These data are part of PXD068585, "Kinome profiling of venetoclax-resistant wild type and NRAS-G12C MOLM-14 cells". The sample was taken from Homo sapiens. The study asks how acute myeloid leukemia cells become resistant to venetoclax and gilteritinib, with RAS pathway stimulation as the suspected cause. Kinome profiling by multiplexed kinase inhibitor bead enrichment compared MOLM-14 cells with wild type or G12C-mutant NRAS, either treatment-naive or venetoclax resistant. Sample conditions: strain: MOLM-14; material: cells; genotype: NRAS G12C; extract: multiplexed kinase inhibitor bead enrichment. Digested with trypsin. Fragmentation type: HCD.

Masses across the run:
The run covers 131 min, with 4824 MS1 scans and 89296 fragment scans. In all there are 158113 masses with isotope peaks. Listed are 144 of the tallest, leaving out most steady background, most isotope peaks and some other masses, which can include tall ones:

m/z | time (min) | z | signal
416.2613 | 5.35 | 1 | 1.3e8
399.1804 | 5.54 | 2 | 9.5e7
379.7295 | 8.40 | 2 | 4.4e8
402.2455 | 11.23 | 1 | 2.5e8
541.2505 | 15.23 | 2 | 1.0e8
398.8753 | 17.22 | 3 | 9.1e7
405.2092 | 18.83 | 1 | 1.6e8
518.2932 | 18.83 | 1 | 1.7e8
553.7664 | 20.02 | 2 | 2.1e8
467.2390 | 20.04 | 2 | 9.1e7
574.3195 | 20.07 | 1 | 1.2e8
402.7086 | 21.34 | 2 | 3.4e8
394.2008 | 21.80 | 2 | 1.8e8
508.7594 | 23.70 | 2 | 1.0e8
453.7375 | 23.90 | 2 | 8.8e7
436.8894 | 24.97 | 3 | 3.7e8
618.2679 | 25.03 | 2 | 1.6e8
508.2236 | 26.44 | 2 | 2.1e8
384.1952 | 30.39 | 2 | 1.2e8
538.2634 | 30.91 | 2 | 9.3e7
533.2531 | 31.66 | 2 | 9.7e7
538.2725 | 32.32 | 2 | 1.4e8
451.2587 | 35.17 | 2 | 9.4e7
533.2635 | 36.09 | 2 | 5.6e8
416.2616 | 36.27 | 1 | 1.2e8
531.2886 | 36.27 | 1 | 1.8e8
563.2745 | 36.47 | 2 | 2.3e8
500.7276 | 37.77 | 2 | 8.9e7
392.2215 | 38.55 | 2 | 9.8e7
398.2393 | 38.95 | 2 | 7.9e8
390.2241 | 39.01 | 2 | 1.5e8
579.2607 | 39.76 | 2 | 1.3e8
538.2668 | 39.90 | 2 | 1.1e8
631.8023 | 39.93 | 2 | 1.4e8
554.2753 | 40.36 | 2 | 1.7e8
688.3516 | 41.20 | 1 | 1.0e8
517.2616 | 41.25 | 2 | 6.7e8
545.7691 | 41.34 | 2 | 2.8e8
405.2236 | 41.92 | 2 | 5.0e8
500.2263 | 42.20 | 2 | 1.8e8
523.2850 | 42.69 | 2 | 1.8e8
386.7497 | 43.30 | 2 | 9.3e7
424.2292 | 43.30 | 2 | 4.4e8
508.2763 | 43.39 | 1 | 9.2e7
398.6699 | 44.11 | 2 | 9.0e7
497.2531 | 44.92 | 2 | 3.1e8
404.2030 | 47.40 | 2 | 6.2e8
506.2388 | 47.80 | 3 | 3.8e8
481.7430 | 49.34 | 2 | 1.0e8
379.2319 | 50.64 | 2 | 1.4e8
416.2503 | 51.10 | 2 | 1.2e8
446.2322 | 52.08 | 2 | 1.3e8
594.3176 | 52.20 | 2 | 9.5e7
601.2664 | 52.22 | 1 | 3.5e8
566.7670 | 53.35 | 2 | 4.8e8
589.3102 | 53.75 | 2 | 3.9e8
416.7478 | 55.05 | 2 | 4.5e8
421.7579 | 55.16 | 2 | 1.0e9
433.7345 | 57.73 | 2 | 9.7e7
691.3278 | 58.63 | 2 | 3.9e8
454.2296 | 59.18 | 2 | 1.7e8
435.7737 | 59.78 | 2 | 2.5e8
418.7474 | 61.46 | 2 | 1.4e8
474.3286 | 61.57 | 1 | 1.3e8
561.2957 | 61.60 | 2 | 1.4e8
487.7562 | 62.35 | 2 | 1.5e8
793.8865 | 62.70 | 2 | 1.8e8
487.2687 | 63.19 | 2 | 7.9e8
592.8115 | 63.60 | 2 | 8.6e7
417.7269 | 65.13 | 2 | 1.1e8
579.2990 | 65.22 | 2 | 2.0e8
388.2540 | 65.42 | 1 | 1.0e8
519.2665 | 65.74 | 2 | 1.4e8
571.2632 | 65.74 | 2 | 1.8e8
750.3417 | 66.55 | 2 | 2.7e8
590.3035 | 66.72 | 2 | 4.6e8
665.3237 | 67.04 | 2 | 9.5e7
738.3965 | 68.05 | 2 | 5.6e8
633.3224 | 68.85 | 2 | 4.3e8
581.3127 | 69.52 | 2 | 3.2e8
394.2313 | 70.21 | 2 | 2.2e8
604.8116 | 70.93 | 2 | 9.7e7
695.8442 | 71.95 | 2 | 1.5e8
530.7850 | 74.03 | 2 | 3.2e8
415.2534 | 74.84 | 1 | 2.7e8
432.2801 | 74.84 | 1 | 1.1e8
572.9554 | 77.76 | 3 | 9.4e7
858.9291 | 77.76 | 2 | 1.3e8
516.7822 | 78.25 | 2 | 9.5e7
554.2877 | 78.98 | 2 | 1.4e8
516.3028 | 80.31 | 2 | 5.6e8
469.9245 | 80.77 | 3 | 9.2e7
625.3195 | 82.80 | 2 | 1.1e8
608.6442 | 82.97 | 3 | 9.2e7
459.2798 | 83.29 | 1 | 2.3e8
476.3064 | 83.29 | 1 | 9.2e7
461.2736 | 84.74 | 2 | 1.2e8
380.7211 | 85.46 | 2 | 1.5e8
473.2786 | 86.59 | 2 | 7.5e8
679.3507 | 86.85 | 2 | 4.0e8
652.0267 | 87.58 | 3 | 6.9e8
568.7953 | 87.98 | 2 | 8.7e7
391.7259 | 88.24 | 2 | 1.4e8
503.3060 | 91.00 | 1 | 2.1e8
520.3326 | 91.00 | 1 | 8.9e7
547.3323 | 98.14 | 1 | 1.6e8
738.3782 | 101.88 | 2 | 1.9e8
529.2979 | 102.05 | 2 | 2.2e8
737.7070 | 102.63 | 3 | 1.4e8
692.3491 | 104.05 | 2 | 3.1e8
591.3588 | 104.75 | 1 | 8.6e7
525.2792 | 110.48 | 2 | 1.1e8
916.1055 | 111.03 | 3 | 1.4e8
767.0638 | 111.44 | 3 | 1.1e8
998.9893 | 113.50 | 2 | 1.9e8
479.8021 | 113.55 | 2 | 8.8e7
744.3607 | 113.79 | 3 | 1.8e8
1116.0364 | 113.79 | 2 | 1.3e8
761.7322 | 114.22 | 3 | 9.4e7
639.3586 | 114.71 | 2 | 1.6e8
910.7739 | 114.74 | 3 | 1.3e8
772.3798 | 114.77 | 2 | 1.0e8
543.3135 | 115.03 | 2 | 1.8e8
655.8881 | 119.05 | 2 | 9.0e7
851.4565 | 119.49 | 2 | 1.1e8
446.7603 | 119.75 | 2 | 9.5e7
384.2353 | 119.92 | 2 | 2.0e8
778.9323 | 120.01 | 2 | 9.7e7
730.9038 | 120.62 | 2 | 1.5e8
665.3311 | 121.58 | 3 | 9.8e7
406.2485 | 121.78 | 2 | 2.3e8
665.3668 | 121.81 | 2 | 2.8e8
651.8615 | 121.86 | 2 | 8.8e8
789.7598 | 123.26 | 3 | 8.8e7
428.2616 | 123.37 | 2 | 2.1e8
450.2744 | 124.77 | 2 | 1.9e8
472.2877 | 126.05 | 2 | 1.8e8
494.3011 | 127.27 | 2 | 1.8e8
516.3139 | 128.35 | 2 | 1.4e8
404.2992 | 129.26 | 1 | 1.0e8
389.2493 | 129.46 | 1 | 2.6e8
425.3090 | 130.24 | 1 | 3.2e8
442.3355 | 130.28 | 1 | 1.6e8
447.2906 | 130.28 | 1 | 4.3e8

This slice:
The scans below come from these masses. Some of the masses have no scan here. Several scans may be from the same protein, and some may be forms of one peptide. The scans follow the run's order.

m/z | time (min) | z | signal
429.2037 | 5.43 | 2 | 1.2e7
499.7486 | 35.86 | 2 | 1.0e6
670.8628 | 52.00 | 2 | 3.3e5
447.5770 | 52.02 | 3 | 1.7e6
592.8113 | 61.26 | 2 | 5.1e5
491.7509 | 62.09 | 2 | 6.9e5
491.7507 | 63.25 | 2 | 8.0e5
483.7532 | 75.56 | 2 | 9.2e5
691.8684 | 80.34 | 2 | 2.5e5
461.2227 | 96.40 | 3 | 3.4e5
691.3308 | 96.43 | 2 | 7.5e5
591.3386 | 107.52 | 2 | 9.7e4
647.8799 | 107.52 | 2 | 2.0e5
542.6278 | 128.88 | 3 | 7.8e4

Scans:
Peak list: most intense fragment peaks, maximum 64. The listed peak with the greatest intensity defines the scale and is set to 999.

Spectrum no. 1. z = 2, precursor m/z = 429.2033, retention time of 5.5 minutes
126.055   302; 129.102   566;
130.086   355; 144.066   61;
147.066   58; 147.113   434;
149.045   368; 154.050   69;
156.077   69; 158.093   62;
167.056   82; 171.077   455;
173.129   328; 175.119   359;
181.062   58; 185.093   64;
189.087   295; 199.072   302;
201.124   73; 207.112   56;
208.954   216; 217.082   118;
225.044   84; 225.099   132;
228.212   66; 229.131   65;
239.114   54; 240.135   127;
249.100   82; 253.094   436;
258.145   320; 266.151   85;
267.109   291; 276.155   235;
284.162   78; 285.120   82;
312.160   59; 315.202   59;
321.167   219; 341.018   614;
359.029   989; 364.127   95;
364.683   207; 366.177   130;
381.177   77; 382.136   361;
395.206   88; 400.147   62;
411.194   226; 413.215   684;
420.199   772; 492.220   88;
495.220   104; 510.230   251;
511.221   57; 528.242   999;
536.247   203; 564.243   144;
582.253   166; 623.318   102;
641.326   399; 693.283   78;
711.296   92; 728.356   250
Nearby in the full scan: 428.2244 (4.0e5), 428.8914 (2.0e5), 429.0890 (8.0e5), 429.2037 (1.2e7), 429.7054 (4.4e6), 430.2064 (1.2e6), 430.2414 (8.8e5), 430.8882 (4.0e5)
Proposed sequence: ESIDHEK
Reliability: 99%
Labelled peaks:
  129.102 y1-H2O
  130.086 y1-NH3
  147.113 y1
  173.129 int(SI-CO)
  189.087 a2
  199.072 b2-H2O
  201.124 int(SI)
  217.082 b2
  225.099 int(DH-CO)
  239.114 int(HE-CO)
  249.100 int(HE-H2O)
  253.094 int(DH)
  258.145 y2-H2O
  267.109 int(HE)
  276.155 y2
  321.167 y5++
  364.127 int(DHE-H2O)
  364.683 y6++
  366.177 int(IDH)
  382.136 int(DHE)
  395.206 y3-H2O
  413.215 y3
  420.199 p-H2O++
  495.220 int(IDHE)
  510.230 y4-H2O
  511.221 y4-NH3
  528.242 y4
  564.243 b5-H2O
  582.253 b5
  623.318 y5-H2O
  641.326 y5
  693.283 b6-H2O
  711.296 b6
  728.356 y6

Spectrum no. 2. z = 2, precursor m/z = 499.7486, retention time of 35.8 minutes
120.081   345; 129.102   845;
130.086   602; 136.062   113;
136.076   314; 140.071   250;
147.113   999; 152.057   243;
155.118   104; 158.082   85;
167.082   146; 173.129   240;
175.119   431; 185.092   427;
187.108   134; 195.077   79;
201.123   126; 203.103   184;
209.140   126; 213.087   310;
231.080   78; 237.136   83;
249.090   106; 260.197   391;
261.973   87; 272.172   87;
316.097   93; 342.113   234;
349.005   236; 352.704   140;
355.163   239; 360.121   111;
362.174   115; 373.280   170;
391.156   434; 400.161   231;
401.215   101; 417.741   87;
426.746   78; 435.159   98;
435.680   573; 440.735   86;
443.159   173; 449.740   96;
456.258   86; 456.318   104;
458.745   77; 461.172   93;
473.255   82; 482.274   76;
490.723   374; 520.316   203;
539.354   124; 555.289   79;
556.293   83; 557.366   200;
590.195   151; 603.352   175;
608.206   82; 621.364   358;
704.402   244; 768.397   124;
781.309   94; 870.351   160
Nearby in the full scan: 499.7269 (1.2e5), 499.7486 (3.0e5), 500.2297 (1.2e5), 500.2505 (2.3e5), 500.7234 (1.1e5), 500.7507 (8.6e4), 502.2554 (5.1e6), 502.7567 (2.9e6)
Proposed sequence: ETM[Oxidation]TM[Oxidation]ILK
Reliability: 99%
Labelled peaks:
  129.102 y1-H2O
  130.086 y1-NH3
  147.113 y1
  203.103 a2
  213.087 b2-H2O
  260.197 y2
  360.121 b3-H2O
  362.174 int(TM[Oxidation]I)
  373.280 y3
  456.318 y4-CH4SO
  461.172 b4-H2O
  520.316 y4
  557.366 y5-CH4SO
  603.352 y5-H2O
  608.206 b5-H2O
  621.364 y5
  704.402 y6-CH4SO
  768.397 y6

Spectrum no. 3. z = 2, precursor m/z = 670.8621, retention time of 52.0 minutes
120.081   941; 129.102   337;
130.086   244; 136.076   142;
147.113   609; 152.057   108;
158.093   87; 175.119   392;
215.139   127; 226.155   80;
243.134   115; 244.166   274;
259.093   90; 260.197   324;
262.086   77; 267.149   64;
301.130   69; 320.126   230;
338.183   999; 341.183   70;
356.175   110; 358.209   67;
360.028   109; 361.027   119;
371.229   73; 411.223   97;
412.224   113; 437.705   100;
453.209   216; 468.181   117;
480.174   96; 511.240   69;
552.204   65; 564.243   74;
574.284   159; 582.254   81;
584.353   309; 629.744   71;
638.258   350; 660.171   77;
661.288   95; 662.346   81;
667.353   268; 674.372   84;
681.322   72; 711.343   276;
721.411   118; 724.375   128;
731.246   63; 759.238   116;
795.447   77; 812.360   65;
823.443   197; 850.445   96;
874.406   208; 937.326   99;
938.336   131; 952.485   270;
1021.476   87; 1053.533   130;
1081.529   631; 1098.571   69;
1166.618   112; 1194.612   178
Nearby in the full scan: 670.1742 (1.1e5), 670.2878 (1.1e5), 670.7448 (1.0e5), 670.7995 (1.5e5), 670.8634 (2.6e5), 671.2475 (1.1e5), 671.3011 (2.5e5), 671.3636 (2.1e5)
Proposed sequence: RLGAGPDGVEEIK
Reliability: 99%
Labelled peaks:
  129.102 y1-H2O
  130.086 y1-NH3
  147.113 y1
  260.197 y2
  371.229 y3-H2O
  412.224 b9++
  662.346 p-NH3++
  667.353 b7
  674.372 y6
  724.375 b8
  795.447 a9
  823.443 b9
  952.485 b10
  1053.533 a11
  1081.529 b11
  1166.618 a12
  1194.612 b12

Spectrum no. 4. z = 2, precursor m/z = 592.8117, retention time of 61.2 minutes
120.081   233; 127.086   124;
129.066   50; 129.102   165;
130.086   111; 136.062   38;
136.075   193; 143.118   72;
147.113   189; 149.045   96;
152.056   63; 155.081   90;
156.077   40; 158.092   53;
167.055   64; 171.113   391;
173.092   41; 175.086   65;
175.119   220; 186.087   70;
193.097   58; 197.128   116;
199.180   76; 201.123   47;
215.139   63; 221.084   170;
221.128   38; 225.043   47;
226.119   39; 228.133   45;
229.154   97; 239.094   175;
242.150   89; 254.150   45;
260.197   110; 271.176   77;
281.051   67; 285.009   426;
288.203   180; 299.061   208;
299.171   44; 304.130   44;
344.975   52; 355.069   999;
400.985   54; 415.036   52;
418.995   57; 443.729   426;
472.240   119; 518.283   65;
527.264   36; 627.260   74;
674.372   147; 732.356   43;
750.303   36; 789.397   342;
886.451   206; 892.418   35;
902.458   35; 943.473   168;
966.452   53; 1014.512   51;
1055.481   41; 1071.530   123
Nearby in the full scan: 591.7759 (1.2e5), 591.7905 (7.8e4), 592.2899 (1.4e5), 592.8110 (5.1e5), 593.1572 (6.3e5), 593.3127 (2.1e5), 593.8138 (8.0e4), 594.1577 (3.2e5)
Compared with scan 3, this peptide measures about 156.10 Da lighter. The peaks in common include that scan's y1, y2 and y6.
Proposed sequence: LGAGPDGVEEIK
Reliability: 99%
Labelled peaks:
  129.102 y1-H2O
  130.086 y1-NH3
  143.118 a2
  147.113 y1
  171.113 b2
  186.087 int(GAG)
  226.119 int(AGP)
  242.150 b3
  260.197 y2
  271.176 a4
  299.171 b4
  443.729 y8++
  472.240 y9++
  518.283 y4
  527.264 y11-H2O++
  627.260 int(PDGVEE)
  674.372 y6
  789.397 y7
  886.451 y8
  943.473 y9
  1014.512 y10
  1071.530 y11

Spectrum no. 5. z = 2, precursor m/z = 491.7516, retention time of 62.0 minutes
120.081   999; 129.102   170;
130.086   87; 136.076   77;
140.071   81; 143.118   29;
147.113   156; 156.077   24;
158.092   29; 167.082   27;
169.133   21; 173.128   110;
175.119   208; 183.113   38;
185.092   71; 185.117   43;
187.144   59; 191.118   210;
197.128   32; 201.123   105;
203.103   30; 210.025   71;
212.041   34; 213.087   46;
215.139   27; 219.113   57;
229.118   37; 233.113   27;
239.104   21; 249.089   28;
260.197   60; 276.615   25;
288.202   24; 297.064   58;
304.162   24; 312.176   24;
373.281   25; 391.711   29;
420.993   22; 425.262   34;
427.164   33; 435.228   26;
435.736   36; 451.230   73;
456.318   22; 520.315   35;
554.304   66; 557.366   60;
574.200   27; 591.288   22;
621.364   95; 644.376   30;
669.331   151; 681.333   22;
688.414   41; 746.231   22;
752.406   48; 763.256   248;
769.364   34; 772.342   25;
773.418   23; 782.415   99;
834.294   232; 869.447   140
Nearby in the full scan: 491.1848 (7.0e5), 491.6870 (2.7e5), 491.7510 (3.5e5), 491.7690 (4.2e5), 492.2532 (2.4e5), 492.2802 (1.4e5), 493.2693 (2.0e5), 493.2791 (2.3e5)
Compared with scan 2, this peptide measures about 15.99 Da lighter. The peaks in common include that scan's y1, y2, y3, y4 and y5. Shifted by that mass: scan 2's y6 to 752.406.
Proposed sequence: ETMTM[Oxidation]ILK
Reliability: 90%
Labelled peaks:
  129.102 y1-H2O
  130.086 y1-NH3
  147.113 y1
  203.103 a2
  213.087 b2-H2O
  260.197 y2
  373.281 y3
  456.318 y4-CH4SO
  520.315 y4
  557.366 y5-CH4SO
  621.364 y5
  752.406 y6

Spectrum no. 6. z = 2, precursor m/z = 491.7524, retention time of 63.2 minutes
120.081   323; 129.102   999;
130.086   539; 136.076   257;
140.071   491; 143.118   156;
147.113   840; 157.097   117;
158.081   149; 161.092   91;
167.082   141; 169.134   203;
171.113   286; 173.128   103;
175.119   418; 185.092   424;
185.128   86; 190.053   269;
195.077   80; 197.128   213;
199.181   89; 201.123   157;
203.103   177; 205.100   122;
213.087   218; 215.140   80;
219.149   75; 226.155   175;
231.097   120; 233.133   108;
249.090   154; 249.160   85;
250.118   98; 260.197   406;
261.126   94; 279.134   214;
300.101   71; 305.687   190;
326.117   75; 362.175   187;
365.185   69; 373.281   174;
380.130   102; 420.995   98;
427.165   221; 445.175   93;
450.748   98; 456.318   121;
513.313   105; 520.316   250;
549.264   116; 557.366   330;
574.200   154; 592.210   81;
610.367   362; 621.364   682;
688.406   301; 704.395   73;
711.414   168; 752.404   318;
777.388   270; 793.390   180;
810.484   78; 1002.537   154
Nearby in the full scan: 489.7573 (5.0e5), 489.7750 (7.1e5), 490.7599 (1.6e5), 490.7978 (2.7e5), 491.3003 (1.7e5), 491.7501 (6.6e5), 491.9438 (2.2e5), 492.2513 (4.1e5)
Same precursor as scan 5. Shared peaks include that scan's y1, y2, y3, y4, y5 and y6.
Proposed sequence: ETMTM[Oxidation]ILK
Reliability: 99%
Labelled peaks:
  129.102 y1-H2O
  130.086 y1-NH3
  147.113 y1
  203.103 a2
  213.087 b2-H2O
  231.097 b2
  260.197 y2
  362.175 int(TM[Oxidation]I)
  373.281 y3
  380.130 int(MTM[Oxidation])
  445.175 b4-H2O
  456.318 y4-CH4SO
  520.316 y4
  557.366 y5-CH4SO
  592.210 b5-H2O
  621.364 y5
  688.406 y6-CH4SO
  752.404 y6

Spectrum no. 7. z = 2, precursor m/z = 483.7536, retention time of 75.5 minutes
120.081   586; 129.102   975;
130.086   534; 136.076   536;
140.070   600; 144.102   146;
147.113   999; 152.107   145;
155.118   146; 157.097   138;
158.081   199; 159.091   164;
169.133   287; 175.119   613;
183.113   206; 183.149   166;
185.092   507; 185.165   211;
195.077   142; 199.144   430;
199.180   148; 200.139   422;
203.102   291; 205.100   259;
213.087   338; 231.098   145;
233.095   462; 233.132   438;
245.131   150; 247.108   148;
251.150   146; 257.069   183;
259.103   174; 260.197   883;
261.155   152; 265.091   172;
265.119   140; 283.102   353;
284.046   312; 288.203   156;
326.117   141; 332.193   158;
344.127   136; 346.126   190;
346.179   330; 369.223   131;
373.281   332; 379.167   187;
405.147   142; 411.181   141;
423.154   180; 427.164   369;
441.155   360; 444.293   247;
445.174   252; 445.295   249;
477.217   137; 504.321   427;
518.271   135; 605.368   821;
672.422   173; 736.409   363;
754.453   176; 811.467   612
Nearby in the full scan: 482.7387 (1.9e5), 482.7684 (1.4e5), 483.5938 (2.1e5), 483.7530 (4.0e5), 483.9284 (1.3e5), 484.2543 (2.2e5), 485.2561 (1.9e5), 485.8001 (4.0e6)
Compared with scan 5, this peptide measures about 16.00 Da lighter. Shared peaks include scan 5's y1, y2 and y3. Moved by the same mass: scan 5's y4 to 504.321, y5 to 605.368, y6 to 736.409.
Proposed sequence: ETMTMILK
Reliability: 99%
Labelled peaks:
  129.102 y1-H2O
  130.086 y1-NH3
  147.113 y1
  203.102 a2
  213.087 b2-H2O
  231.098 b2
  260.197 y2
  344.127 b3-H2O
  346.179 int(TMI)
  373.281 y3
  445.174 b4-H2O
  477.217 int(MTMI)
  504.321 y4
  605.368 y5
  736.409 y6

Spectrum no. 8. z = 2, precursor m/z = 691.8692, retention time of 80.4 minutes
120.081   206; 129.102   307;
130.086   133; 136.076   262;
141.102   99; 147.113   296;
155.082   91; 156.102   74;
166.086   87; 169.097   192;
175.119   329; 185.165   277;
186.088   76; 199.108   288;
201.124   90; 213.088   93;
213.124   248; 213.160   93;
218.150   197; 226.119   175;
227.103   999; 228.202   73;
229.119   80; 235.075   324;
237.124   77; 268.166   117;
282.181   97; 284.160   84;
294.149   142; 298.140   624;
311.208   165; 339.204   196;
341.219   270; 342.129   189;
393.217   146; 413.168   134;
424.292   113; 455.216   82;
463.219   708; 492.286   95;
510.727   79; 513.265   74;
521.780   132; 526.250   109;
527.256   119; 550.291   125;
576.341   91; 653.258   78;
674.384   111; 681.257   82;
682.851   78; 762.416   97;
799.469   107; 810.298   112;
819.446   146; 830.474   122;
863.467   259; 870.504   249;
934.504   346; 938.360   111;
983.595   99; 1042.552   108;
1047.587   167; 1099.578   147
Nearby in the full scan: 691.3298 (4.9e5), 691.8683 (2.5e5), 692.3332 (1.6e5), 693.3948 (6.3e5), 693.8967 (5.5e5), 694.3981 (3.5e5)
Proposed sequence: [Acetyl]-LGAGPDGVEEIKR
Reliability: 40%
Labelled peaks:
  156.102 b1
  175.119 y1
  213.124 b2
  284.160 b3
  513.265 y9-NH3++
  521.780 y9++
  550.291 y10++
  674.384 y5
  830.474 y7
  1042.552 y9
  1099.578 y10

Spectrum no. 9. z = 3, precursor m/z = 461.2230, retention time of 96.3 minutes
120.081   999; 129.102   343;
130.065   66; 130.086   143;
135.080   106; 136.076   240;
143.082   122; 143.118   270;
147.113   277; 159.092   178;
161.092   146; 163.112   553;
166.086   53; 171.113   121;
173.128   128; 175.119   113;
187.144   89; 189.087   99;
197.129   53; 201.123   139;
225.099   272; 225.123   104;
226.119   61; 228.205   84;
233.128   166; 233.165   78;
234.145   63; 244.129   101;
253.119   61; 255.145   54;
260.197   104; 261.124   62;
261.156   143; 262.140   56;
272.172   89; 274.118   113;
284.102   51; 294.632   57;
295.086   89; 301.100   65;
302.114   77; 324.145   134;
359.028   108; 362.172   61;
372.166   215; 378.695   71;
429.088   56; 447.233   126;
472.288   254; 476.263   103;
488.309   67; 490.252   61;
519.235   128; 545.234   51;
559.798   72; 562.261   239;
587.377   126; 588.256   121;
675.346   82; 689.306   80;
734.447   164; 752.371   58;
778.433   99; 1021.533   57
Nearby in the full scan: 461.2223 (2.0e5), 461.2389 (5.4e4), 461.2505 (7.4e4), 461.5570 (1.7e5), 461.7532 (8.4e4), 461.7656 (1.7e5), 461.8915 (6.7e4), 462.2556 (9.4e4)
Proposed sequence: HSFFSTIDWNK
Reliability: 99%
Labelled peaks:
  120.081 Imm-F
  129.102 y1-H2O
  130.086 y1-NH3
  147.113 y1
  159.092 Imm-W
  225.099 b2
  244.129 y2-NH3
  261.156 y2
  294.632 b5-H2O++
  372.166 b3
  447.233 y3
  519.235 b4
  545.234 y4-NH3
  562.261 y4
  588.256 b5-H2O
  675.346 y5
  689.306 b6-H2O

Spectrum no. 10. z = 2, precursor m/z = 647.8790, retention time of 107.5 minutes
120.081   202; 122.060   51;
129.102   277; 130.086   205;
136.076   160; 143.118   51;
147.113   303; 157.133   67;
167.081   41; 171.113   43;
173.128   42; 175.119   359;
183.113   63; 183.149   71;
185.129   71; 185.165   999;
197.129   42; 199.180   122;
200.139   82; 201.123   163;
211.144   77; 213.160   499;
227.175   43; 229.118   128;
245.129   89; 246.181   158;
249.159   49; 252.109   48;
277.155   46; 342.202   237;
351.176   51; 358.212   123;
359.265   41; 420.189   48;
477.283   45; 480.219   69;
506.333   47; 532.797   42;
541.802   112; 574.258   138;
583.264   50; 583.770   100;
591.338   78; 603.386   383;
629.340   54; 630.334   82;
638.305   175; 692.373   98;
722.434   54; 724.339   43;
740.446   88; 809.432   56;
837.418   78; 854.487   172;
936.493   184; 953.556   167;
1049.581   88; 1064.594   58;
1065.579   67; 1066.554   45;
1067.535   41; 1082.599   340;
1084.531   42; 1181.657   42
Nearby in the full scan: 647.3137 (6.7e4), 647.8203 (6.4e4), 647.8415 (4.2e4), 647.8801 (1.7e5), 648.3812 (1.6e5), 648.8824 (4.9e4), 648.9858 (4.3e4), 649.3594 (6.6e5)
Proposed sequence: LVEVNHPFIVK
Reliability: 99%
Labelled peaks:
  120.081 Imm-F
  129.102 y1-H2O
  130.086 y1-NH3
  147.113 y1
  185.165 a2
  201.123 int(VE-CO)
  213.160 b2
  229.118 int(VE)
  245.129 int(PF)
  246.181 y2
  252.109 int(NH)
  342.202 b3
  351.176 int(VNH)
  358.212 int(PFI)
  359.265 y3
  477.283 y8++
  480.219 int(EVNH)
  506.333 y4
  532.797 y9-H2O++
  541.802 y9++
  591.338 y10++
  603.386 y5
  692.373 b6
  740.446 y6
  854.487 y7
  936.493 b8
  953.556 y8
  1049.581 b9
  1064.594 y9-H2O
  1065.579 y9-NH3
  1082.599 y9
  1181.657 y10

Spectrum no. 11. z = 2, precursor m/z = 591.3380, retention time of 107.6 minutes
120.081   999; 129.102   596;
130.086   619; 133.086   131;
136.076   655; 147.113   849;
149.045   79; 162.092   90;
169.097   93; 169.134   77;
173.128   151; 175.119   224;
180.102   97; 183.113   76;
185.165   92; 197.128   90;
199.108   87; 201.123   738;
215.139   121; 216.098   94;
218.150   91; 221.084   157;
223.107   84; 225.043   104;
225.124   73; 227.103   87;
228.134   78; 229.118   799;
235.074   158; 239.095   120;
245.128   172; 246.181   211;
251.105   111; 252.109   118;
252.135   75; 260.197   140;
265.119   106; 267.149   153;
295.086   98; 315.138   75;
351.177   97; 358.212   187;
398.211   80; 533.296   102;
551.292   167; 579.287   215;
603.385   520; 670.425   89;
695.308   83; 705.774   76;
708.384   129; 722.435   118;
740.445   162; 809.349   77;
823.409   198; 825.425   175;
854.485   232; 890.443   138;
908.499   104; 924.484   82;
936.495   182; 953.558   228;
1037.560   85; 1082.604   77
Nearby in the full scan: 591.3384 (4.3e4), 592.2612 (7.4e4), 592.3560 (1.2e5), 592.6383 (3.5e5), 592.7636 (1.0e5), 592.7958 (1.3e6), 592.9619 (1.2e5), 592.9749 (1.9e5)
Against scan 10, this peptide measures about 113.08 Da lighter. The two peak together, so the shorter may have broken off the longer in the ion source. Recurring here: scan 10's y1, y2, y5, y6, y7, y8 and y9. Shifted by that mass: that scan's b3 to 229.118 (b2 here), b6 to 579.287 (b5 here), b8 to 823.409 (b7 here), b9 to 936.495 (b8 here).
Proposed sequence: VEVNHPFIVK
Reliability: 99%
Labelled peaks:
  120.081 Imm-F
  129.102 y1-H2O
  130.086 y1-NH3
  147.113 y1
  201.123 a2
  229.118 b2
  245.128 int(PF)
  246.181 y2
  252.109 int(NH)
  351.177 int(VNH)
  358.212 int(PFI)
  551.292 a5
  579.287 b5
  603.385 y5
  740.445 y6
  823.409 b7
  854.485 y7
  908.499 a8
  936.495 b8
  953.558 y8
  1082.604 y9

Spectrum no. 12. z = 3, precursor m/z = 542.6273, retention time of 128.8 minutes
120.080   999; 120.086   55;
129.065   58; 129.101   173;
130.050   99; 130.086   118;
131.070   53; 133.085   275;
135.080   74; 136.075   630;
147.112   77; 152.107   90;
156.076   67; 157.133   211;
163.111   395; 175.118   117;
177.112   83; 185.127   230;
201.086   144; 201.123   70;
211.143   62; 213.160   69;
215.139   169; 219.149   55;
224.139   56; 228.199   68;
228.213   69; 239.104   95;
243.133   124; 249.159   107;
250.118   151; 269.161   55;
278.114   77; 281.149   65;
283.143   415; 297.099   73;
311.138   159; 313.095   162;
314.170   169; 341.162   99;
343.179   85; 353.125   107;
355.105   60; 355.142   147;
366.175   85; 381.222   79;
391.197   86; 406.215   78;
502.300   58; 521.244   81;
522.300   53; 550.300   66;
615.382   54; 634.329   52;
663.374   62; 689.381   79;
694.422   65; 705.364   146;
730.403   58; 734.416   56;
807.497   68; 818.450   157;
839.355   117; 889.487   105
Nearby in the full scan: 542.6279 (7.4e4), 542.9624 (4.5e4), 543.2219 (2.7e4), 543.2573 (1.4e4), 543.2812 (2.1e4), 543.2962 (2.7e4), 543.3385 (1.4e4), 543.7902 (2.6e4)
Proposed sequence: FYLAELALALDHLH
Reliability: 99%
Labelled peaks:
  120.080 Imm-F
  136.075 Imm-Y
  156.076 y1
  269.161 y2
  283.143 a2
  311.138 b2
  314.170 int(LAE)
  366.175 int(LDH)
  406.215 y3
  521.244 y4
  634.329 y5
  705.364 y6
  818.450 y7
  889.487 y8

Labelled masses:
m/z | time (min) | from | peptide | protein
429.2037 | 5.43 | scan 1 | ESIDHEK | RPS6KA3
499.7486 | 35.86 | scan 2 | ETM[Oxidation]TM[Oxidation]ILK | RPS6KA3
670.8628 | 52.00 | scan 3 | RLGAGPDGVEEIK | RPS6KA3
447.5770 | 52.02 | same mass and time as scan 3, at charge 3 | RLGAGPDGVEEIK | RPS6KA3
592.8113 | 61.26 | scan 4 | LGAGPDGVEEIK | RPS6KA3
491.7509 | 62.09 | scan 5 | ETMTM[Oxidation]ILK | RPS6KA3
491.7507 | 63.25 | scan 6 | ETMTM[Oxidation]ILK | RPS6KA3
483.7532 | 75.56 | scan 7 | ETMTMILK | RPS6KA3
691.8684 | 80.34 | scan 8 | [Acetyl]-LGAGPDGVEEIKR (only a guess) | RPS6KA3, if the peptide is right
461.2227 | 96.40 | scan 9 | HSFFSTIDWNK | RPS6KA3
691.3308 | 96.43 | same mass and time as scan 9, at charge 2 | HSFFSTIDWNK | RPS6KA3
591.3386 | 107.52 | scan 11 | VEVNHPFIVK | RPS6KA3 (or a close relative)
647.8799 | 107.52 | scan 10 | LVEVNHPFIVK | RPS6KA3 (or a close relative)
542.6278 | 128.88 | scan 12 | FYLAELALALDHLH | RPS6KA3 (or a close relative)

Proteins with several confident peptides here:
- Scans 1, 2, 3, 4, 5, 6, 7, 9, 10, 11 and 12: 8 peptides of Ribosomal protein S6 kinase alpha-3 (RPS6KA3, P51812). These scans cover residues 122-132, 172-185, 217-223, 275-282, 310-322 and 324-334 of its 740 residues. 3 of the peptides could also come from a close relative. Scan 8 may belong here too.